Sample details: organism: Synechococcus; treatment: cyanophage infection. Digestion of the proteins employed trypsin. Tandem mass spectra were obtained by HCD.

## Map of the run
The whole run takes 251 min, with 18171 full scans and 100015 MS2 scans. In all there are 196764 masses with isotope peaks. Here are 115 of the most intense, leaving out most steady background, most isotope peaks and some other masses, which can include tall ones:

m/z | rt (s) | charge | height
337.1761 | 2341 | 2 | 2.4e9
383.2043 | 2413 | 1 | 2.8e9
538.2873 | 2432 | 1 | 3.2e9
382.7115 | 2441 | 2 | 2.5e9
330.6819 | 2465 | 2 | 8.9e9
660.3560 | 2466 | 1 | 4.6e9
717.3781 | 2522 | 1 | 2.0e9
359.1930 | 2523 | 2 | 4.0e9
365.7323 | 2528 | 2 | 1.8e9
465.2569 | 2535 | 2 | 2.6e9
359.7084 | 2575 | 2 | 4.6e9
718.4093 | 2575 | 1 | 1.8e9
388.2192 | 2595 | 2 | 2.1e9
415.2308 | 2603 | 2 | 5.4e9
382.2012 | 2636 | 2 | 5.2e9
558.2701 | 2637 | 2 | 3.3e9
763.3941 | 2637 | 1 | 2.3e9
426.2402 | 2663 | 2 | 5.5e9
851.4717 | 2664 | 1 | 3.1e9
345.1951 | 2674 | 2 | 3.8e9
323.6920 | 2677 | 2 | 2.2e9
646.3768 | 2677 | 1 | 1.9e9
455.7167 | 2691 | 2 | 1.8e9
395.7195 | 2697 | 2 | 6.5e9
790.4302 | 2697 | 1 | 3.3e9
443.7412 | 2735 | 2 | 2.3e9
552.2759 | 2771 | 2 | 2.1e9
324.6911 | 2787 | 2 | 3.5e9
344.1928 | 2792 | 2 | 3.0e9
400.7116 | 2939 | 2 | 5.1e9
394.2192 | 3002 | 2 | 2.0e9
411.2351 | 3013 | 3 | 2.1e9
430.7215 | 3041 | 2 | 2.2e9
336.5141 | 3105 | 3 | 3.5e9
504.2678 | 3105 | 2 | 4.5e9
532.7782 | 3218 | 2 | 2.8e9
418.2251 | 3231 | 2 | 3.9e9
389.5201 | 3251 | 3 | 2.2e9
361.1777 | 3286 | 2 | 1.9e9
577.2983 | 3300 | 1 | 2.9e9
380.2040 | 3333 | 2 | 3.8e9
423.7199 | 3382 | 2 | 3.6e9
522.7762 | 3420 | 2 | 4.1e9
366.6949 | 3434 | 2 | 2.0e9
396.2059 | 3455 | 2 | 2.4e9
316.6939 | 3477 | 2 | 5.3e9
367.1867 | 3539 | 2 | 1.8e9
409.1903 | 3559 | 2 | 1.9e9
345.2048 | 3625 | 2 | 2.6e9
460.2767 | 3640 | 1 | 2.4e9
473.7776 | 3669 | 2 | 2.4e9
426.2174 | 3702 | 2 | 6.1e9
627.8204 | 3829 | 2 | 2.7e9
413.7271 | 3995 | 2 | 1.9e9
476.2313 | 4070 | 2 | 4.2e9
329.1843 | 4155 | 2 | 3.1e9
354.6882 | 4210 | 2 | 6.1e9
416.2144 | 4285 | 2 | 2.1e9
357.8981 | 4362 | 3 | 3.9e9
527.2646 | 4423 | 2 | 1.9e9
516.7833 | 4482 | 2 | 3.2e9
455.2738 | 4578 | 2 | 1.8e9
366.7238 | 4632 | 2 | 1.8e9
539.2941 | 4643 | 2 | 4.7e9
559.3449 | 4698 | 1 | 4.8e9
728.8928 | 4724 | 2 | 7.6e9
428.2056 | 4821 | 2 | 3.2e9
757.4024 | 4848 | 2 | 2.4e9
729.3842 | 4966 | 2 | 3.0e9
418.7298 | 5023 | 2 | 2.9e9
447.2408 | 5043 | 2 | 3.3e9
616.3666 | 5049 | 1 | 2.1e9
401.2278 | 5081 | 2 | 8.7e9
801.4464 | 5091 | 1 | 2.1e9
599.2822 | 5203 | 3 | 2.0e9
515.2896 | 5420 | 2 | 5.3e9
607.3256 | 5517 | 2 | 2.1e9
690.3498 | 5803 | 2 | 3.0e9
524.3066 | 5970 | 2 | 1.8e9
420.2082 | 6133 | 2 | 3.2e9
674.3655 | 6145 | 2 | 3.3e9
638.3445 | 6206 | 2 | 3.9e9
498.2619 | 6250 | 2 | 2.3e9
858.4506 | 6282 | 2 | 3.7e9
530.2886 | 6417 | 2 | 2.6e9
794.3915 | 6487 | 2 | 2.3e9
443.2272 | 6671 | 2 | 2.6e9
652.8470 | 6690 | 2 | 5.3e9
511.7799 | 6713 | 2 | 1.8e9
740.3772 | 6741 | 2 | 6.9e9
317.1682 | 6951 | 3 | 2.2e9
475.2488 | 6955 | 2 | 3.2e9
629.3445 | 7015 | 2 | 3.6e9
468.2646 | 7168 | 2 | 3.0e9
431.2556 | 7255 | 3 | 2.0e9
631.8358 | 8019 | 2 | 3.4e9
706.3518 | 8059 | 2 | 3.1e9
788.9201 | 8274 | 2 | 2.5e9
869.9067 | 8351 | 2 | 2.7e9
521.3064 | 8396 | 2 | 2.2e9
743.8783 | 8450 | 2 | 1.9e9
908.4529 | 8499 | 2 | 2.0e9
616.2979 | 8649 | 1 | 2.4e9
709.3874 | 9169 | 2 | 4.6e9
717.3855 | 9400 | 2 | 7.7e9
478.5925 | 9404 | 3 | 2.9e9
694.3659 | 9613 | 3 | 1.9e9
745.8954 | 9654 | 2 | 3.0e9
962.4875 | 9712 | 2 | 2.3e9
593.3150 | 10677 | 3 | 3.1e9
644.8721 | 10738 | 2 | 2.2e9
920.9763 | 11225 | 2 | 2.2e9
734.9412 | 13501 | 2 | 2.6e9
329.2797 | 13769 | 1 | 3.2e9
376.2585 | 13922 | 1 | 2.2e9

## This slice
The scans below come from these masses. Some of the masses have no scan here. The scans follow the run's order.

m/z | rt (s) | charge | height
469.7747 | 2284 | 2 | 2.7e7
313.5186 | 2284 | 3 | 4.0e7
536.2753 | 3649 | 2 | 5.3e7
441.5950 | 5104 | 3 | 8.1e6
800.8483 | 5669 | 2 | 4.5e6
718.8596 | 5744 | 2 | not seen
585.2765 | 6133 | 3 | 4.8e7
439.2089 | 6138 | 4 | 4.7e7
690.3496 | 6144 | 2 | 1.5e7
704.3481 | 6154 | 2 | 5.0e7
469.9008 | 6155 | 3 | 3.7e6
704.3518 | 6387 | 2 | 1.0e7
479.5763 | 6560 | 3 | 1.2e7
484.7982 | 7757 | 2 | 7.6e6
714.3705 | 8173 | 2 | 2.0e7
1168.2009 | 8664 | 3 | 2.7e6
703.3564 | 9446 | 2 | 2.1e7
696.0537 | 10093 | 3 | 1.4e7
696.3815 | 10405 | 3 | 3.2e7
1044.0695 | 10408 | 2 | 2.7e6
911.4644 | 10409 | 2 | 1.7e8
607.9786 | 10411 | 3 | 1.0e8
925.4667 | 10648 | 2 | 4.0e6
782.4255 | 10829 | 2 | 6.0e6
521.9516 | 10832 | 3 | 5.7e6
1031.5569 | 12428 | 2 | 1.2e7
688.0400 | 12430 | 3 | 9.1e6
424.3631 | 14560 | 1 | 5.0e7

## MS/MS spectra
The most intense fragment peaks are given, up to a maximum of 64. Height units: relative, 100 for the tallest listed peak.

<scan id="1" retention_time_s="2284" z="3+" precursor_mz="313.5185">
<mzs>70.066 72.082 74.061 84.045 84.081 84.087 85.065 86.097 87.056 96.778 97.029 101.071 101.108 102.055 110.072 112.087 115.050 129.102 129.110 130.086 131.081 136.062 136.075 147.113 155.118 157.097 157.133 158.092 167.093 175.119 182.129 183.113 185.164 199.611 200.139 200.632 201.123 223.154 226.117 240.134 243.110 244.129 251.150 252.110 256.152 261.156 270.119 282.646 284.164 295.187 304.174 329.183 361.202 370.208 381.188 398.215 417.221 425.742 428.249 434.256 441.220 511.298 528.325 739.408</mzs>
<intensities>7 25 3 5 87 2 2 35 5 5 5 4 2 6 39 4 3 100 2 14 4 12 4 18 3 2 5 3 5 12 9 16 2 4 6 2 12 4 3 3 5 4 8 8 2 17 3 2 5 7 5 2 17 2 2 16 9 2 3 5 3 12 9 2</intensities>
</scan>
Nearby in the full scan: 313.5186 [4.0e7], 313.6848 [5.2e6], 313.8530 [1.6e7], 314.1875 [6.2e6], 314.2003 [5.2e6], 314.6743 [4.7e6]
Peptide candidates: {"AKEVLHNK": "99%"}
Identified fragments:
imm. V 72.082
y1++ 74.061
imm. E-H2O 84.045
imm. K-NH3 84.081
imm. L/I 86.097
imm. N 87.056
imm. K 101.108
imm. E 102.055
imm. H 110.072
y1-H2O 129.102
y1-NH3 130.086
y2++ 131.081
y1 147.113
b2-H2O 182.129
b2-NH3 183.113
y3++ 199.611
b2 200.139
internal-LH-CO 223.154
y2-NH3 244.129
internal-LH 251.150
internal-HN 252.110
y4++ 256.152
y2 261.156
b3 329.183
y6-H2O++ 361.202
y6++ 370.208
y3-NH3 381.188
y3 398.215
y7-NH3++ 425.742
b4 428.249
y7++ 434.256
y4 511.298
y6 739.408

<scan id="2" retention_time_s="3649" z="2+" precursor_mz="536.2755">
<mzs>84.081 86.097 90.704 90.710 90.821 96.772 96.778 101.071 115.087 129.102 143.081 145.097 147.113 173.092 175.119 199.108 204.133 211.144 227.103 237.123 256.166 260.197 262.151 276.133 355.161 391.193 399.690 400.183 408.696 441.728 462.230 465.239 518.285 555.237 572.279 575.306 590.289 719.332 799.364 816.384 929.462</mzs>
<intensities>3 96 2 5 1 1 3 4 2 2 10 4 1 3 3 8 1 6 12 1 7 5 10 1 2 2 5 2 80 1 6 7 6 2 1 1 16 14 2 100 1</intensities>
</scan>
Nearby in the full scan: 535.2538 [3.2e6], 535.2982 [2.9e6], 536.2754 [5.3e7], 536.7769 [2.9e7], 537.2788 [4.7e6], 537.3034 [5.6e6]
Peptide candidates: {"AAIPEQAESR": "99%"}
Identified fragments:
imm. L/I 86.097
imm. Q 101.071
a2 115.087
b2 143.081
y1 175.119
internal-PE-CO 199.108
internal-IP 211.144
internal-PE 227.103
b3 256.166
y2 262.151
internal-PEQ 355.161
y3 391.193
y7-H2O++ 399.690
y7-NH3++ 400.183
y7++ 408.696
y4 462.230
y8++ 465.239
internal-PEQAE 555.237
y5-H2O 572.279
y5 590.289
y6 719.332
y7-NH3 799.364
y7 816.384
y8 929.462

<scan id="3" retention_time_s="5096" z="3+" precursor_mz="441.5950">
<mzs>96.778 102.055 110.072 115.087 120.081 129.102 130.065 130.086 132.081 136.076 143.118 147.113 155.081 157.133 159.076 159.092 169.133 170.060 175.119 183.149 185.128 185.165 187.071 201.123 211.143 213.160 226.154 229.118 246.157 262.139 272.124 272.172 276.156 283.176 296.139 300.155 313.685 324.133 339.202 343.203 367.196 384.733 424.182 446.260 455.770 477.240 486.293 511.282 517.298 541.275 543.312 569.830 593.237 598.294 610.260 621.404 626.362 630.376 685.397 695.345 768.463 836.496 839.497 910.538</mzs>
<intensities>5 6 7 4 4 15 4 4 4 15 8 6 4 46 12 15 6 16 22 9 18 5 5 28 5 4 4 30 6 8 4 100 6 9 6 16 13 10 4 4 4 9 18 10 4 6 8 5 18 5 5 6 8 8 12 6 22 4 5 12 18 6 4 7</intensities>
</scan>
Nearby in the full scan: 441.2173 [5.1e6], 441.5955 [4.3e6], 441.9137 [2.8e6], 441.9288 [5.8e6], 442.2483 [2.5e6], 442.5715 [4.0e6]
Peptide candidates: {"ALVEAAPKPIKEG": "99%"}
Identified fragments:
imm. E 102.055
a2 157.133
b2 185.128
y2-H2O 187.071
internal-EAA 272.124
internal-VEA 300.155
y7++ 384.733
y4 446.260
y9++ 455.770
y10-H2O++ 511.282
y5 543.312
y11++ 569.830
y12++ 626.362
y7 768.463
y8 839.497
y9 910.538

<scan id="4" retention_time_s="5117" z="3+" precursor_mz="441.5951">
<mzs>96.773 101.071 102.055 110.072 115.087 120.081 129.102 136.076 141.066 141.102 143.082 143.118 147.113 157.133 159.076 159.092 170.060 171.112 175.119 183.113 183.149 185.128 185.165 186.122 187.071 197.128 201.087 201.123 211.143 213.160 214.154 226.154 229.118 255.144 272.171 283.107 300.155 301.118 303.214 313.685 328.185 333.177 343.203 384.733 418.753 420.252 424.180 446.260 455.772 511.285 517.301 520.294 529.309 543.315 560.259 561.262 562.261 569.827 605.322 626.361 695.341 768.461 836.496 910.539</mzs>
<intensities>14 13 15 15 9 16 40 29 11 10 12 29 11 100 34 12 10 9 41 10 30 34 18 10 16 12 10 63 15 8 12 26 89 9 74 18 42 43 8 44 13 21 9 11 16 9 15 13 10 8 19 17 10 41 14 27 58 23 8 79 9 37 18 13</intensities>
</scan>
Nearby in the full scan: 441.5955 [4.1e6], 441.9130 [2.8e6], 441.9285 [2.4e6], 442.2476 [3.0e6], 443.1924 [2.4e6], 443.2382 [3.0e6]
The same precursor as scan 3 and at about the same time. Recurring here: scan 3's y4, y5, y7, y7++, y9, y9++, y11++ and y12++.
Peptide candidates: {"ALVEAAPKPIKEG": "99%"}
Identified fragments:
imm. E 102.055
a2 157.133
b2 185.128
y2-H2O 187.071
internal-VEA 300.155
y3 333.177
y7++ 384.733
y8++ 420.252
y4 446.260
y9++ 455.772
y10-H2O++ 511.285
y10++ 520.294
y5 543.315
y11++ 569.827
y12++ 626.361
y7 768.461
y9 910.539

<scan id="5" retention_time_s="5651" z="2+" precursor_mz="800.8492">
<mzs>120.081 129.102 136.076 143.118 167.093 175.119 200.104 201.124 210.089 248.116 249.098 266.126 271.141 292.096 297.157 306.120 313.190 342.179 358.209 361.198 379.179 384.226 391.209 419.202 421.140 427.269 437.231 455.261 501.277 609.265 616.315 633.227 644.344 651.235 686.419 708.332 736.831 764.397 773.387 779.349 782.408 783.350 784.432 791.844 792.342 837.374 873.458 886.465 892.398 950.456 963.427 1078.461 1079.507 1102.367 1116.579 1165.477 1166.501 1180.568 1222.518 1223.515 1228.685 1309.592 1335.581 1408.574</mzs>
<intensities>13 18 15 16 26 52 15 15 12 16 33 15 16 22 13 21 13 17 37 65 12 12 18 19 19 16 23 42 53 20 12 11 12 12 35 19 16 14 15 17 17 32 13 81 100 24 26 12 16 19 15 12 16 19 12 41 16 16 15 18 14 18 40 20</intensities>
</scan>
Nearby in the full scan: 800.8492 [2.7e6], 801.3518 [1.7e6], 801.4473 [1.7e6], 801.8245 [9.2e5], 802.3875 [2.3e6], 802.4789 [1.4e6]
Peptide candidates: {"QHGISDAATDEDWR": "90%"}
Identified fragments:
y1 175.119
b2-H2O 248.116
b2-NH3 249.098
b2 266.126
b3-NH3 306.120
y2 361.198
b4-NH3 419.202
y13++ 736.831
precursor-H2O++ 791.844
precursor-NH3++ 792.342
y8 963.427
y9 1078.461
y10 1165.477
b12-H2O 1222.518
b12-H2O isotope 1223.515
y12 1335.581
b13-H2O 1408.574

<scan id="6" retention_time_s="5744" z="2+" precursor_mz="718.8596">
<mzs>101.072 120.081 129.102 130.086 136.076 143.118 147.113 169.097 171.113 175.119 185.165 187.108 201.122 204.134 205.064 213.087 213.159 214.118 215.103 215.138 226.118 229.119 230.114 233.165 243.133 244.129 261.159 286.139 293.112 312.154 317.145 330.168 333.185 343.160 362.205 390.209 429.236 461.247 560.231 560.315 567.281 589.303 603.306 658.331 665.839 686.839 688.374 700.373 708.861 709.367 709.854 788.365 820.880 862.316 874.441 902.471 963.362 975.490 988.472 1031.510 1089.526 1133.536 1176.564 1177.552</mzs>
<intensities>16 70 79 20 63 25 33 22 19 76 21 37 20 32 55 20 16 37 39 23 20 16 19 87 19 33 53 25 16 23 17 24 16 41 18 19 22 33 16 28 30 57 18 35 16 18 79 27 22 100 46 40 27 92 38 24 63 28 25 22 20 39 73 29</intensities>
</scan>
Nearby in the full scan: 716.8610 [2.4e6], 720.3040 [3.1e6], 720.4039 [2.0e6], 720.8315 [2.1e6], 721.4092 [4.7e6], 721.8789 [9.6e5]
Peptide candidates: {"FLSNTE(cam)VQAASGR": "90%"}
Identified fragments:
imm. Q 101.072
imm. F 120.081
y1 175.119
internal-AAS 230.114
a2 233.165
b2 261.159
y4 390.209
y5 461.247
y6 589.303
y7 688.374
precursor-H2O++ 709.854
y8 874.441
y9 975.490
y10 1089.526
y11 1176.564

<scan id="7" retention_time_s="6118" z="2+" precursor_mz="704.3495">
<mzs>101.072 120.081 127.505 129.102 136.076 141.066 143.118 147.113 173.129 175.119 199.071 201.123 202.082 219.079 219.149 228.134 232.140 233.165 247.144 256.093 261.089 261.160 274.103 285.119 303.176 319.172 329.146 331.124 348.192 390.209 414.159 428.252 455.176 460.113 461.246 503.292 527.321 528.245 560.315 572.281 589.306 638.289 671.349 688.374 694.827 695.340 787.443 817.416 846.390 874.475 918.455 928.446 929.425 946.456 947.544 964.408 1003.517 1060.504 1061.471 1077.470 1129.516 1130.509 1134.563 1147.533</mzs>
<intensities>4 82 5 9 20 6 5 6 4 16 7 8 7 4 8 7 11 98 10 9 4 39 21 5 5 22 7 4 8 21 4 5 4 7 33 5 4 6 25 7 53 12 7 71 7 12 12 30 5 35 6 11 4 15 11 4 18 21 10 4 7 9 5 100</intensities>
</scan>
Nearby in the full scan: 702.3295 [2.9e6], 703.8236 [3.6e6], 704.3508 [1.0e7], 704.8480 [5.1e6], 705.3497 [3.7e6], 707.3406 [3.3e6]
Against scan 6, the neutral mass is about 29.02 Da lighter. The peaks in common include that scan's b2, y1, y4, y5, y6 and y7. Shifted by that mass: that scan's y9 to 946.456, y10 to 1060.504, y11 to 1147.533.
Peptide candidates: {"FLSNT(fo)EVQAASGR": "90%"}
Identified fragments:
imm. Q 101.072
imm. F 120.081
internal-LS-CO 173.129
y1 175.119
internal-LS 201.123
internal-SN 202.082
internal-VQ 228.134
y2 232.140
a2 233.165
b2 261.160
y3 319.172
internal-SNT(fo) 331.124
b3 348.192
y4 390.209
y5 461.246
y6-NH3 572.281
y6 589.306
y7-NH3 671.349
y7 688.374
precursor-H2O++ 695.340
y8 817.416
y9-H2O 928.446
y9 946.456
y10 1060.504
y11-H2O 1129.516
y11-NH3 1130.509
y11 1147.533

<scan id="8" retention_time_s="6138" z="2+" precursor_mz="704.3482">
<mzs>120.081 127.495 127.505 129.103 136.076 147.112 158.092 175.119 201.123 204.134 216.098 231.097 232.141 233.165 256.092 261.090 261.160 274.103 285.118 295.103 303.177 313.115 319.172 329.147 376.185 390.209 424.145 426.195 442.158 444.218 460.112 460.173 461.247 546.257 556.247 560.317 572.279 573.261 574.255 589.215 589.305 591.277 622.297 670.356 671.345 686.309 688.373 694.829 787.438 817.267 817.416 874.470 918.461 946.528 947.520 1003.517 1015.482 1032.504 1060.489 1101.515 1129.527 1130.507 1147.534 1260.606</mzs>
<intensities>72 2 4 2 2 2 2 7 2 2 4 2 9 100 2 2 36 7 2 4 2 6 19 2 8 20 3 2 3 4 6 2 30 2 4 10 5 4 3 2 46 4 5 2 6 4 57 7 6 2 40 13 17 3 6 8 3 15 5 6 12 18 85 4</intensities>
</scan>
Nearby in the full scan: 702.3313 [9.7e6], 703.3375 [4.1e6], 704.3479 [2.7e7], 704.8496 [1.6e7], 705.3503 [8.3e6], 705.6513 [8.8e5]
Same precursor as scan 7 and at about the same time. A modification may sit on another residue here, which would move the fragments between the two sites. Shared peaks include that scan's y2, y3, y4, y5, y6, y7, y8 and y11.
Peptide candidates: {"FLS(fo)NTEVQAASGR": "90%"}
Identified fragments:
imm. F 120.081
y1-NH3 158.092
y1 175.119
internal-NT 216.098
internal-TE 231.097
y2 232.141
a2 233.165
b2 261.160
y3 319.172
b3 376.185
y4 390.209
y5-NH3 444.218
y5 461.247
y6-NH3 572.279
b5-H2O 573.261
b5-NH3 574.255
y6 589.305
b5 591.277
y12-NH3++ 622.297
y7-H2O 670.356
y7-NH3 671.345
y7 688.373
y8 817.416
y9 918.461
y10-NH3 1015.482
y10 1032.504
y11-H2O 1129.527
y11-NH3 1130.507
y11 1147.534
y12 1260.606

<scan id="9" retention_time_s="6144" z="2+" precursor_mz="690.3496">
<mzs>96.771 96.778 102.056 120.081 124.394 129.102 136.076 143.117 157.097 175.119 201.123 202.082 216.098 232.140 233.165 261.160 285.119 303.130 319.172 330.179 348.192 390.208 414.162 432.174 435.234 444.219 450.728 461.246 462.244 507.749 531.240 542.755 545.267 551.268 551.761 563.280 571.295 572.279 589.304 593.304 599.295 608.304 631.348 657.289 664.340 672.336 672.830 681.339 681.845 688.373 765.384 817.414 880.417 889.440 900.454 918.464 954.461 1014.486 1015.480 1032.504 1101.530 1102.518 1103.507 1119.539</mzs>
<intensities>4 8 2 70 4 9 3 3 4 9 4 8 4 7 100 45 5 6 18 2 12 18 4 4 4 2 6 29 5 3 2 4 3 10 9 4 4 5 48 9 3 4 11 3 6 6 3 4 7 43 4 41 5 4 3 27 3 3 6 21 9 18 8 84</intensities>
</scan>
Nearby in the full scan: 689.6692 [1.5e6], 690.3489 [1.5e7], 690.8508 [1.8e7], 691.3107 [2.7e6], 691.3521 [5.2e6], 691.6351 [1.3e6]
Against scan 6, the neutral mass is about 57.02 Da lighter. Recurring here: that scan's b2, y1, y4, y5, y6 and y7. Moved by the same mass: that scan's y8 to 817.414, y9 to 918.464, y10 to 1032.504, y11 to 1119.539.
Peptide candidates: {"FLSNTEVQAASGR": "99%"}
Identified fragments:
imm. E 102.056
imm. F 120.081
y1 175.119
internal-LS 201.123
internal-SN 202.082
internal-NT 216.098
y2 232.140
a2 233.165
b2 261.160
internal-SNT-H2O 285.119
internal-SNT 303.130
y3 319.172
b3-H2O 330.179
b3 348.192
y4 390.208
internal-SNTE 432.174
b4-H2O 444.219
y9-H2O++ 450.728
y5 461.246
y10-H2O++ 507.749
b5-H2O 545.267
y11-H2O++ 551.268
y11-NH3++ 551.761
b5 563.280
y6-H2O 571.295
y6-NH3 572.279
y6 589.304
y12-NH3++ 608.304
precursor-H2O++ 681.339
y7 688.373
y8 817.414
y9-H2O 900.454
y9 918.464
y10-H2O 1014.486
y10-NH3 1015.480
y10 1032.504
y11-H2O 1101.530
y11-NH3 1102.518
y11 1119.539

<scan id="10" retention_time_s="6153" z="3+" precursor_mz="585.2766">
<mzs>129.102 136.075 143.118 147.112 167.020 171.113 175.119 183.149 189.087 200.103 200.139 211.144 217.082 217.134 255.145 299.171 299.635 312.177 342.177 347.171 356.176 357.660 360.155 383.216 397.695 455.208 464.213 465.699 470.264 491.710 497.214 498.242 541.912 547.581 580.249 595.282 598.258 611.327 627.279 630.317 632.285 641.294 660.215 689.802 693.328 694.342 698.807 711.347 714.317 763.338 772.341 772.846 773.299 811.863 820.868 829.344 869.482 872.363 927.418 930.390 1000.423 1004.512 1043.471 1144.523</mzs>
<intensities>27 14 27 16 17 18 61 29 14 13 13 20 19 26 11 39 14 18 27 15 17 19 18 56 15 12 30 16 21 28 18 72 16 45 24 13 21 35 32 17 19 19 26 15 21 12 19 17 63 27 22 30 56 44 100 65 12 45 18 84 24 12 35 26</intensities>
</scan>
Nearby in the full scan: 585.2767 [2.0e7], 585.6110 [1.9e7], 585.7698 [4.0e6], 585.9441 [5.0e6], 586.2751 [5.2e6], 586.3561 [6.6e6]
Peptide candidates: {"IPFDHTLTDSEDAHR": "99%"}
Identified fragments:
y1 175.119
a2 183.149
internal-TD-CO 189.087
b2 211.144
internal-TD 217.082
y2 312.177
b6-H2O++ 347.171
b6++ 356.176
y6++ 357.660
internal-PFD 360.155
y3 383.216
y8++ 465.699
internal-PFDH 497.214
y4 498.242
y14+++ 547.581
internal-PFDHT 598.258
y5 627.279
y11-H2O++ 632.285
y11++ 641.294
y12-H2O++ 689.802
y12++ 698.807
b6 711.347
y6 714.317
y13-H2O++ 763.338
y13++ 772.341
y13++ isotope 772.846
y14-H2O++ 811.863
y14++ 820.868
y7 829.344
y8 930.390
y9 1043.471
y10 1144.523

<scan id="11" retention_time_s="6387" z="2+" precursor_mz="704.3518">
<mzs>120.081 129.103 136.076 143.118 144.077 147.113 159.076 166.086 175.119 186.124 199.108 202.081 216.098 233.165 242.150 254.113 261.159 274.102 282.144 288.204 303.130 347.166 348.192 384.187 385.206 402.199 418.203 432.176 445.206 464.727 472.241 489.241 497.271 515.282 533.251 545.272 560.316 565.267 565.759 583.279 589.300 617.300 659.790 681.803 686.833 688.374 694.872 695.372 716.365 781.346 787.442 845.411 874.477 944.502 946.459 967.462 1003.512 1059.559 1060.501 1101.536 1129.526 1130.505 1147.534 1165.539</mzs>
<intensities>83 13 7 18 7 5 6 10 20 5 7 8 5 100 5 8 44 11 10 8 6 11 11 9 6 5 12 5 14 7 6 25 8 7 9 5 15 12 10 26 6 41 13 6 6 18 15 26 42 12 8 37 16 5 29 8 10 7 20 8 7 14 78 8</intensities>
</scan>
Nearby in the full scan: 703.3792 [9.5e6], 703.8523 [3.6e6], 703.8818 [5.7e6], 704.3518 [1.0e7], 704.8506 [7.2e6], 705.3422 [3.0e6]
Same precursor as scan 7, but 4 min later. A modification may sit on another residue here, which would move the fragments between the two sites. The peaks in common include scan 7's b2, b3, y1, y9, y10 and y11.
Peptide candidates: {"FLSNTEVQAAS(fo)GR": "90%"}
Identified fragments:
imm. F 120.081
y1 175.119
internal-SN 202.081
internal-NT 216.098
a2 233.165
b2 261.159
internal-SNT 303.130
y3 347.166
b3 348.192
y4 418.203
b4-NH3 445.206
y9-H2O++ 464.727
y5 489.241
b5-H2O 545.272
y11-H2O++ 565.267
y11-NH3++ 565.759
y6 617.300
y7 716.365
y8 845.411
y9 946.459
y10 1060.501
y11-H2O 1129.526
y11-NH3 1130.505
y11 1147.534

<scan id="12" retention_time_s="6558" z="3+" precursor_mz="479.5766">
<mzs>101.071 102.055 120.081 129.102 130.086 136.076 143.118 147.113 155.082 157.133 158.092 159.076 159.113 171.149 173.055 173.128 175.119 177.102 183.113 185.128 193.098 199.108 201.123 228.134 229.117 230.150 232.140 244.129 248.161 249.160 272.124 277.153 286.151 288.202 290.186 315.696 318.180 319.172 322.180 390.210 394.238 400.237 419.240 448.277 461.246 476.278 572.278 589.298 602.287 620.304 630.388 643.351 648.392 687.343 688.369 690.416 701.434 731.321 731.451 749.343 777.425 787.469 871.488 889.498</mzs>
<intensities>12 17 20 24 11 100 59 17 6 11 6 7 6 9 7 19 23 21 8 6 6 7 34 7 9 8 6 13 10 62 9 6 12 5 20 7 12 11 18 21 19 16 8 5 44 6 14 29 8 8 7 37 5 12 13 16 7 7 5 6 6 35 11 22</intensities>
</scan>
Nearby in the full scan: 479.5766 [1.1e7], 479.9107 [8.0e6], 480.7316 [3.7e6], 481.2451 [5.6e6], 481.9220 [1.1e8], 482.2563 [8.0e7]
Same neutral mass as scan 6, in a different charge state, but 14 min later. A modification may sit on another residue here, which would move the fragments between the two sites. The peaks in common include scan 6's y1, y4, y5, y6 and y7.
Peptide candidates: {"(cam)-FLSNTEVQAASGR": "70%"}
Identified fragments:
imm. Q 101.071
imm. E 102.055
imm. F 120.081
y1-NH3 158.092
y1 175.119
a1 177.102
y2 232.140
y6-H2O++ 286.151
a2 290.186
b2 318.180
y3 319.172
y4 390.210
y5 461.246
y6-NH3 572.278
y6 589.298
b5-H2O 602.287
b5 620.304
y7 688.369
b6 749.343

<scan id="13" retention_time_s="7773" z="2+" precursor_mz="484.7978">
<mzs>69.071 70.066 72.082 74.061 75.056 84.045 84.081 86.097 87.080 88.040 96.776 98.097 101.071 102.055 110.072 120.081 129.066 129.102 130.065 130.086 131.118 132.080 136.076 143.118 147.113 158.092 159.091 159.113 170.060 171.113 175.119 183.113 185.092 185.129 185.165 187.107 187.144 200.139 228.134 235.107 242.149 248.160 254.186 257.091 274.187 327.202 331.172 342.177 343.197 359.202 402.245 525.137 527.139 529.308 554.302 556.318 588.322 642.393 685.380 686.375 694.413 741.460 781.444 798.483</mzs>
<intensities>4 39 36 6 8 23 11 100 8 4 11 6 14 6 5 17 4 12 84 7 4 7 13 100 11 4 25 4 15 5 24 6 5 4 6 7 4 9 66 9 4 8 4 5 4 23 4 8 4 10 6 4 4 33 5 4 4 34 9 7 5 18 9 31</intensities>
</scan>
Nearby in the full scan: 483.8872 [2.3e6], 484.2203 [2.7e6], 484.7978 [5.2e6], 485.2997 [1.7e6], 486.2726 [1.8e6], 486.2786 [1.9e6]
Peptide candidates: {"(cam)-IGVIGLPSR": "85%"}
Identified fragments:
imm. P 70.066
imm. V 72.082
imm. L/I 86.097
a1 143.118
y1-NH3 158.092
b1 171.113
y1 175.119
internal-PS 185.092
a2 200.139
b2 228.134
b3 327.202
y3-NH3 342.177
y3 359.202
y5 529.308
y6 642.393
y7 741.460
y8 798.483

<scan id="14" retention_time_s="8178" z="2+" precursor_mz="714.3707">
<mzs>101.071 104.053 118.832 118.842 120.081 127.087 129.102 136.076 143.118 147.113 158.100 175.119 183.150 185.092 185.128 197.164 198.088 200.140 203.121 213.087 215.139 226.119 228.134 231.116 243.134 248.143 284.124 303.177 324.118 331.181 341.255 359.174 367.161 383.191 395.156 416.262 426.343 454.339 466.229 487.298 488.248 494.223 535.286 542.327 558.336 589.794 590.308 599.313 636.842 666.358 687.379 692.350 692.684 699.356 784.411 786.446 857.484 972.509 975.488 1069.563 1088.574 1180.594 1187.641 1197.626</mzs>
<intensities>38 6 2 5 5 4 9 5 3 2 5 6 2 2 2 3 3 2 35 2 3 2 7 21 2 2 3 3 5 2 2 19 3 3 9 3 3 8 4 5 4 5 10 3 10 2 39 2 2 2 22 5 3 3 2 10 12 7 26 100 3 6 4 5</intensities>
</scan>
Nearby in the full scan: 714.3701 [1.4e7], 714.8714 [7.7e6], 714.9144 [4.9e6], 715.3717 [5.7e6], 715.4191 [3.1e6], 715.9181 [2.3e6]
Peptide candidates: {"MVQPDAVEAAIQR": "99%"}
Identified fragments:
imm. Q 101.071
imm. M 104.053
y1 175.119
internal-PD-CO 185.092
internal-AI 185.128
internal-VQ-CO 200.140
a2 203.121
internal-PD 213.087
internal-QP 226.119
internal-VQ 228.134
b2 231.116
internal-PDA 284.124
y2 303.177
a3 331.181
b3 359.174
internal-PDAV 383.191
y3 416.262
y4 487.298
y10++ 535.286
y5 558.336
y11-H2O++ 590.308
y11++ 599.313
y6 687.379
y7 786.446
y8 857.484
y9 972.509
y10 1069.563
y11-NH3 1180.594
y11 1197.626

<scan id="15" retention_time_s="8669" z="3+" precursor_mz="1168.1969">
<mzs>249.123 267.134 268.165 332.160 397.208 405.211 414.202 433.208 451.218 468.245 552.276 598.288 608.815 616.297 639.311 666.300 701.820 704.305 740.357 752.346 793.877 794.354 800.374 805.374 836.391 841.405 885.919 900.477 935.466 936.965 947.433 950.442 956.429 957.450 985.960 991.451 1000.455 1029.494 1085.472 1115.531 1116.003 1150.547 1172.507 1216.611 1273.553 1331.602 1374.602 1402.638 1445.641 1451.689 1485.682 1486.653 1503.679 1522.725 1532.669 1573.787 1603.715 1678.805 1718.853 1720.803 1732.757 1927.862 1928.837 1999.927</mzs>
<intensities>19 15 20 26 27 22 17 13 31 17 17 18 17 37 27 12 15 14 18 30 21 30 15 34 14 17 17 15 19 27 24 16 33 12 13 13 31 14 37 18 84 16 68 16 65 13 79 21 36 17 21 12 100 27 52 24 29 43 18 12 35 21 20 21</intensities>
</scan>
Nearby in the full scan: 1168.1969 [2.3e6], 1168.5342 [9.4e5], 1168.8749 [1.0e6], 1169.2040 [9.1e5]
Peptide candidates: {"SDATTEVKDPATDATPAVEASATTSEDTTSFTER": "99%"}
Identified fragments:
internal-FT 249.123
internal-PAV 268.165
internal-PAVE 397.208
y3 405.211
internal-PAVEA 468.245
y4 552.276
y5 639.311
b13++ 666.300
b14++ 701.820
b7 704.305
y6 740.357
b15++ 752.346
b17++ 836.391
y7 841.405
b18++ 885.919
b9 947.433
b19++ 950.442
y8 956.429
b20++ 985.960
y19-H2O++ 991.451
y19++ 1000.455
b21++ 1029.494
y9 1085.472
b11 1115.531
y10 1172.507
y11 1273.553
b13 1331.602
y12 1374.602
b14 1402.638
y13 1445.641
b15-H2O 1485.682
b15-NH3 1486.653
b15 1503.679
y14 1532.669
y15 1603.715
y16 1732.757
y19 1999.927

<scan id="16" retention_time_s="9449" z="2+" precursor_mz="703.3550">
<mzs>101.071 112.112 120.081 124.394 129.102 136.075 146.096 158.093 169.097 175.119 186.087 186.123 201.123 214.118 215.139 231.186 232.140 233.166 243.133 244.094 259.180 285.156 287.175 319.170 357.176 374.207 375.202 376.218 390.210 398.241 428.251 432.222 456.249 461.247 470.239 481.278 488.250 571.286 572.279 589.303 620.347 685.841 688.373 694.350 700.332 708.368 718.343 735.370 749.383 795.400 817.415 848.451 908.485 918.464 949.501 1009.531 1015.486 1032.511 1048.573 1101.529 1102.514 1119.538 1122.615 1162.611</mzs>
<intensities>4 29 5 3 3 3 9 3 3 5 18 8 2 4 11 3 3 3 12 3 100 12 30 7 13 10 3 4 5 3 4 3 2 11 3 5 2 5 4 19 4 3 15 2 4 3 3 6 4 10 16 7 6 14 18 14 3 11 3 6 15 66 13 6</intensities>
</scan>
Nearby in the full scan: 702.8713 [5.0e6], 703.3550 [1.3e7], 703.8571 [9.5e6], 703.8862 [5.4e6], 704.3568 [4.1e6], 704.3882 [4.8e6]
Against scan 9, the neutral mass is about 26.01 Da heavier. Recurring here: that scan's y2, y3, y4, y5, y7, y9, y10 and y11. Moved by the same mass: scan 9's b2 to 287.175, b3 to 374.207, b5 to 589.303.
Peptide candidates: {"(+26)-FLSNTEVQAASGR": "70%"}
Identified fragments:
imm. Q 101.071
imm. F 120.081
a1 146.096
y1-NH3 158.093
y1 175.119
internal-LS 201.123
y2 232.140
a2 259.180
b2 287.175
y3 319.170
internal-EVQ 357.176
b3 374.207
y4 390.210
y5 461.247
b4-H2O 470.239
b4 488.250
b5-H2O 571.286
b5 589.303
y7 688.373
precursor-H2O++ 694.350
b6-H2O 700.332
b6 718.343
b7 817.415
y9 918.464
y10-NH3 1015.486
y10 1032.511
y11-H2O 1101.529
y11-NH3 1102.514
y11 1119.538

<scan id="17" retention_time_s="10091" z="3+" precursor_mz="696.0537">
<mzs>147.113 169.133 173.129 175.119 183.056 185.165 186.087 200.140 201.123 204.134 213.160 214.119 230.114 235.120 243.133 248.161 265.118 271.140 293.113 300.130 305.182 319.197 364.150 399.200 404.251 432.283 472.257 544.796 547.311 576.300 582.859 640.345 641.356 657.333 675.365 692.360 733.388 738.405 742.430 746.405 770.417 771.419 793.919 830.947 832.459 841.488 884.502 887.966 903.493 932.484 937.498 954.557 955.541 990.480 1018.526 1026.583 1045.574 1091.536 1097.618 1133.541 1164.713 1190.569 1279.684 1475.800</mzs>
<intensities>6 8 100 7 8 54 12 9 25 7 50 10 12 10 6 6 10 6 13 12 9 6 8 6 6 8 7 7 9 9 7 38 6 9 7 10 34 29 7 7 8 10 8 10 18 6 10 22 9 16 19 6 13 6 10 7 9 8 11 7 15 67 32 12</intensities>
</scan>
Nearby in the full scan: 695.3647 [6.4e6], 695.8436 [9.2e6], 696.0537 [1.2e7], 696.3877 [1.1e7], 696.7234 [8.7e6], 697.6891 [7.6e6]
Peptide candidates: {"VLVNGQPVPHLWAVGDVTGK": "99%"}
Identified fragments:
y1 147.113
a2 185.165
y2 204.134
b2 213.160
internal-VNG 271.140
internal-NGQ 300.130
y3 305.182
internal-VNGQ 399.200
y4 404.251
y6 576.300
y12++ 640.345
y7 675.365
y14++ 738.405
y8 746.405
y15-NH3++ 793.919
y16++ 830.947
y17++ 887.966
y9 932.484
y18++ 937.498
y10 1045.574
y12 1279.684
y14 1475.800

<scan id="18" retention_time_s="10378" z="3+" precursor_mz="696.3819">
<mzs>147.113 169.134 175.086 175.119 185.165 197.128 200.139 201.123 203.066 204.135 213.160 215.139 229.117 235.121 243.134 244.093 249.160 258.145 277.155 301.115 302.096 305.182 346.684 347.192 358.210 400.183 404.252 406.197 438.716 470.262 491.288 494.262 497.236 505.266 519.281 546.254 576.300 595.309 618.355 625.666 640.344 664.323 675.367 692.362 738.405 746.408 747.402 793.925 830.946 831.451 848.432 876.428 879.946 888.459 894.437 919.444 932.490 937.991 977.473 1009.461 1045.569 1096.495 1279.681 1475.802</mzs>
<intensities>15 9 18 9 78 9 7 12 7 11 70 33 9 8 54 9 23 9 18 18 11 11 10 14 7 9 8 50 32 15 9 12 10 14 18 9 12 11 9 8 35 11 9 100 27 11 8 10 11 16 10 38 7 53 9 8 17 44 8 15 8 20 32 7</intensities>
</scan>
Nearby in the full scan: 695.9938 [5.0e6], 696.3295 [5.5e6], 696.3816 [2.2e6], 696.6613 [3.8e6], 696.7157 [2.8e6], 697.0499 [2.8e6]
Relative to scan 17, the neutral mass is about 0.98 Da heavier. The peaks in common include scan 17's y8, y9, y10, y12, y12++, y14, y14++ and y16++. Shifted by that mass, divided by the ion's charge: that scan's y17++ to 888.459, y18++ to 937.991.
Peptide candidates: {"VLVN(deam)GQPVPHLWAVGDVTGK": "98%"}
Identified fragments:
y1 147.113
internal-PV-CO 169.134
a2 185.165
internal-PV 197.128
internal-VT 201.123
y2 204.135
b2 213.160
internal-PH 235.121
internal-VTG 258.145
internal-N(deam)GQ 301.115
y3 305.182
internal-VN(deam)GQ 400.183
y4 404.252
y5 519.281
y6 576.300
b6-NH3 595.309
y18+++ 625.666
y12++ 640.344
y7 675.367
b7-NH3 692.362
y14++ 738.405
y8 746.408
y15-NH3++ 793.925
y16++ 830.946
y16++ isotope 831.451
y17-NH3++ 879.946
y17++ 888.459
y9 932.490
y18++ 937.991
y10 1045.569
y12 1279.681
y14 1475.802

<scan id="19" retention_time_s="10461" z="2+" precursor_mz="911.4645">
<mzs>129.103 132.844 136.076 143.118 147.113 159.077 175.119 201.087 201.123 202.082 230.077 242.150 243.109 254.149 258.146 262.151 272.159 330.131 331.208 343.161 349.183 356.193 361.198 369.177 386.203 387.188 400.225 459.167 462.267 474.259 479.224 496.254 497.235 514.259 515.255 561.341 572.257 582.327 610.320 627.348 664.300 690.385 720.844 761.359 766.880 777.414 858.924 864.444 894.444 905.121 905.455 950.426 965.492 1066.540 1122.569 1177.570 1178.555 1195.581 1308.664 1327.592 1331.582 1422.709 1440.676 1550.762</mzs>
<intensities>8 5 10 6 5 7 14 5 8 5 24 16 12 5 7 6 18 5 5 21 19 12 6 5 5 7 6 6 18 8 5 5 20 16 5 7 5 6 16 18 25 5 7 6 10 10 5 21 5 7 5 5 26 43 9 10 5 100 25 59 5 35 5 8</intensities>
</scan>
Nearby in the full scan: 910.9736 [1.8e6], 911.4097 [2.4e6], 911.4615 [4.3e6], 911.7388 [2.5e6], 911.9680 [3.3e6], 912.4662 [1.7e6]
Peptide candidates: {"SAIQNIETTSSEVLSSR": "99%"}
Identified fragments:
b2 159.077
y1 175.119
internal-LS 201.123
internal-IQ 242.150
internal-QN 243.109
b3-H2O 254.149
y2 262.151
b3 272.159
y3 349.183
internal-IQN 356.193
y4 462.267
b5-H2O 496.254
b5-NH3 497.235
b5 514.259
y5 561.341
b6-NH3 610.320
b6 627.348
y6 690.385
y14-H2O++ 766.880
y7 777.414
y8 864.444
y9 965.492
y10 1066.540
y11-H2O 1177.570
y11-NH3 1178.555
y11 1195.581
y12 1308.664
y13 1422.709
y14 1550.762

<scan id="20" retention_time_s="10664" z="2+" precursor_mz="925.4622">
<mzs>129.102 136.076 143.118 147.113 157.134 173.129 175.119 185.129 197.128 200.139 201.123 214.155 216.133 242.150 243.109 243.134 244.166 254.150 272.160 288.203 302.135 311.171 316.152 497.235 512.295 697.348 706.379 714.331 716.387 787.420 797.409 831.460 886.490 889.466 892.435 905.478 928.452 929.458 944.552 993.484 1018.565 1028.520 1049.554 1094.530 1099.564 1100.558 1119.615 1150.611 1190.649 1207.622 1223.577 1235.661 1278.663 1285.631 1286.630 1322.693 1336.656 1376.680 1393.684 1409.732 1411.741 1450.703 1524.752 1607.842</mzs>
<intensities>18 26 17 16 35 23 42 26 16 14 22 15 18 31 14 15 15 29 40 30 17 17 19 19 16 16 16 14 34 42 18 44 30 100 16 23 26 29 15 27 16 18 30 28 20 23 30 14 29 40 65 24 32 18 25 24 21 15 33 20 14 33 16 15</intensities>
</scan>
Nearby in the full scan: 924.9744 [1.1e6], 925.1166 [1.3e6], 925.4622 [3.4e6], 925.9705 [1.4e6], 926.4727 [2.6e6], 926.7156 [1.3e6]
Peptide candidates: {"SAIQNIETTSSEVLS(fo)SR": "20%", "SAIQNIETTSSEVLSS(fo)R": "20%", "SAIQNIETTSS(fo)EVLSSR": "20%", "SAIQNIETTS(fo)SEVLSSR": "20%"}
The site of the modification is ambiguous.
Identified fragments (best match):
y1 175.119
a3 244.166
b3-H2O 254.150
b3 272.160
internal-SEV 316.152
b5-NH3 497.235
y8 892.435
y9 993.484
y10 1094.530
y11 1223.577
y12 1336.656
y13 1450.703

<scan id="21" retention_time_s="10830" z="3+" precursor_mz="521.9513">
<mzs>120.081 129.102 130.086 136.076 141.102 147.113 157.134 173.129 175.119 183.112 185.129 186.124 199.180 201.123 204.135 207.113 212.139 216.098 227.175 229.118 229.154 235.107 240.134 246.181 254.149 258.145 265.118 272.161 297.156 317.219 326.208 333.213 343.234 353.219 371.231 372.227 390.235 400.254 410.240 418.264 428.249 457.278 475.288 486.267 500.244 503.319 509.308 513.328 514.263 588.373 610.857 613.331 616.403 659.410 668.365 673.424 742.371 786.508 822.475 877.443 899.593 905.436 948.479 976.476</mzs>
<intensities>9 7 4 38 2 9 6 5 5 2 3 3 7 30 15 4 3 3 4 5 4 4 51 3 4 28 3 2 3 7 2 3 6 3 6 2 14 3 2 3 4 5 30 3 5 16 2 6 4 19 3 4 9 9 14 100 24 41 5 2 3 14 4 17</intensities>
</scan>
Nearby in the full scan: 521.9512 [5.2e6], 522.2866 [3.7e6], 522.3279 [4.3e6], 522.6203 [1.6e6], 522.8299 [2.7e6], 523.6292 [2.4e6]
Peptide candidates: {"DLDRIEYALGTIGK": "99%"}
Identified fragments:
y1-H2O 129.102
y1-NH3 130.086
imm. Y 136.076
y1 147.113
y2-H2O 186.124
a2 201.123
y2 204.135
b2 229.118
internal-LGT-H2O 254.149
internal-LGT 272.161
y3 317.219
y4-H2O 400.254
y4 418.264
y5-H2O 457.278
y5 475.288
b4 500.244
internal-DRIE 514.263
y6 588.373
y11++ 610.857
b5 613.331
y7 659.410
y12++ 668.365
b6 742.371
y8 822.475
a7 877.443
b7 905.436
a8 948.479
b8 976.476
Probable co-eluting peptide: GSLLGIIGSVK, 2+, precursor 522.33. Ions: y2 246.181, b3 258.145, y3 333.213, b4 371.231, y4 390.235, b5 428.249, y5 503.319, y6 616.403, y7 673.424, y8 786.508, y9 899.593

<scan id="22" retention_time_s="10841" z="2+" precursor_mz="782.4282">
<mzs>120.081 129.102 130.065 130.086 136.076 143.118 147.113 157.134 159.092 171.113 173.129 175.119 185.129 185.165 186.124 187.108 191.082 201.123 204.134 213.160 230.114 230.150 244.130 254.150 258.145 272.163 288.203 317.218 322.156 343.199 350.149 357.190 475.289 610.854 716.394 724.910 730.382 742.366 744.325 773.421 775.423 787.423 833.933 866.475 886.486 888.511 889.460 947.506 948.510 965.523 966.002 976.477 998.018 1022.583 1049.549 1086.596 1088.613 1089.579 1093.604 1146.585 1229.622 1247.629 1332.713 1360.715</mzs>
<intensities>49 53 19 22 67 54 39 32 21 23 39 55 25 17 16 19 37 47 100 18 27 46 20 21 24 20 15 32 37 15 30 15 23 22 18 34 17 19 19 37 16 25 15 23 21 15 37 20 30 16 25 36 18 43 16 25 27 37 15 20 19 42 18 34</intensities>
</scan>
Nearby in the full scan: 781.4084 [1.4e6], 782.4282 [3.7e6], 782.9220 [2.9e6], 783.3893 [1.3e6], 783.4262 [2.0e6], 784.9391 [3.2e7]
Same neutral mass as scan 21, in a different charge state and at about the same time. Shared peaks include scan 21's b8, y1, y2, y3, y5 and y11++.
Peptide candidates: {"DLDRIEYALGTIGK": "90%"}
Identified fragments:
y1-H2O 129.102
y1-NH3 130.086
imm. Y 136.076
y1 147.113
y2-H2O 186.124
y2-NH3 187.108
a2 201.123
y2 204.134
internal-LGT-H2O 254.150
internal-LGT 272.163
y3 317.218
internal-ALGT 343.199
y5 475.289
y11++ 610.854
y13-NH3++ 716.394
y13++ 724.910
precursor-H2O++ 773.421
b8 976.477
b10 1146.585
b11-H2O 1229.622
b11 1247.629
a12 1332.713
b12 1360.715

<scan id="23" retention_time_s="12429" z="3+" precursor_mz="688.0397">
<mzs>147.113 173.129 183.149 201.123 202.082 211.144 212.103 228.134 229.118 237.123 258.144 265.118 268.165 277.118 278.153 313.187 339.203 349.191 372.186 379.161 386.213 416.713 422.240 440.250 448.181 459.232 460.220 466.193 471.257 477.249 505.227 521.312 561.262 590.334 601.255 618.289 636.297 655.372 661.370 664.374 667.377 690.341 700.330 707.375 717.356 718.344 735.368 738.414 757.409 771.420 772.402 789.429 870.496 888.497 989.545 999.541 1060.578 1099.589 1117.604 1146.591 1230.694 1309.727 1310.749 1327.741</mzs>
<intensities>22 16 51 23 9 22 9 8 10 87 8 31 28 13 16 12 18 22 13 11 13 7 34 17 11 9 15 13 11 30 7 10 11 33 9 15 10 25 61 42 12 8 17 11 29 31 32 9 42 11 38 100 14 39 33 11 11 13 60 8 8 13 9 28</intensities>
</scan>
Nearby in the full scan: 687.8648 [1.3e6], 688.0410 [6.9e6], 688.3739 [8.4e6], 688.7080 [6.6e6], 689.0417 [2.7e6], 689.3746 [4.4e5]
Peptide candidates: {"TYNSLGVPIGATVQAIQAMK": "99%"}
Identified fragments:
y1 147.113
internal-SL-CO 173.129
internal-PI-CO 183.149
internal-SL 201.123
internal-NS 202.082
internal-PI 211.144
internal-VQ 228.134
a2 237.123
internal-SLG 258.144
b2 265.118
internal-PIG 268.165
y2 278.153
internal-QAI 313.187
internal-PIGA 339.203
y3 349.191
internal-NSLG 372.186
b3 379.161
internal-PIGAT 440.250
b4-H2O 448.181
y4-NH3 460.220
b4 466.193
y4 477.249
b5-H2O 561.262
y5 590.334
b6-H2O 618.289
b6 636.297
y13-H2O++ 655.372
y6 661.370
y13++ 664.374
a7 707.375
b7-H2O 717.356
b7-NH3 718.344
b7 735.368
y7-NH3 772.402
y7 789.429
y8 888.497
y9 989.545
y10 1060.578
y11-H2O 1099.589
y11 1117.604
y12 1230.694
y13-H2O 1309.727
y13 1327.741

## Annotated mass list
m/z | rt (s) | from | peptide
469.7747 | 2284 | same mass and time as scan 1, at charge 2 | AKEVLHNK
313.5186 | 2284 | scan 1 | AKEVLHNK
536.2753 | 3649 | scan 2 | AAIPEQAESR
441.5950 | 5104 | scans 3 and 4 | ALVEAAPKPIKEG
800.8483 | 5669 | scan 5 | QHGISDAATDEDWR
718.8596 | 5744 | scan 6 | FLSNTE(cam)VQAASGR
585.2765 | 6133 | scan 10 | IPFDHTLTDSEDAHR
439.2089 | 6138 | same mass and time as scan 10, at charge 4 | IPFDHTLTDSEDAHR
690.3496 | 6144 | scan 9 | FLSNTEVQAASGR
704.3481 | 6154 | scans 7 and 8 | FLS(fo)NTEVQAASGR
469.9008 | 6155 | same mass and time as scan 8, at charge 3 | FLS(fo)NTEVQAASGR
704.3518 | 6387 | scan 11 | FLSNTEVQAAS(fo)GR
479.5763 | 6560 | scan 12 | (cam)-FLSNTEVQAASGR (uncertain)
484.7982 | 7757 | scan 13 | (cam)-IGVIGLPSR
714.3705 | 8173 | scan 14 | MVQPDAVEAAIQR
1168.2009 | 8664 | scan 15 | SDATTEVKDPATDATPAVEASATTSEDTTSFTER
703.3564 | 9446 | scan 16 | (+26)-FLSNTEVQAASGR (uncertain)
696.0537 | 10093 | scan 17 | VLVNGQPVPHLWAVGDVTGK
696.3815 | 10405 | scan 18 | VLVN(deam)GQPVPHLWAVGDVTGK
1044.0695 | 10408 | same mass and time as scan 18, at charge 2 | VLVN(deam)GQPVPHLWAVGDVTGK
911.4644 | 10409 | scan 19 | SAIQNIETTSSEVLSSR
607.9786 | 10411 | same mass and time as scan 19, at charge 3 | SAIQNIETTSSEVLSSR
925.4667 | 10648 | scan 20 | SAIQNIETTSSEVLS(fo)SR (site uncertain)
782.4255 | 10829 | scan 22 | DLDRIEYALGTIGK
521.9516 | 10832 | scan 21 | DLDRIEYALGTIGK
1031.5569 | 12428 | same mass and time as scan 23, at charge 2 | TYNSLGVPIGATVQAIQAMK
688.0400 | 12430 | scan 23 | TYNSLGVPIGATVQAIQAMK
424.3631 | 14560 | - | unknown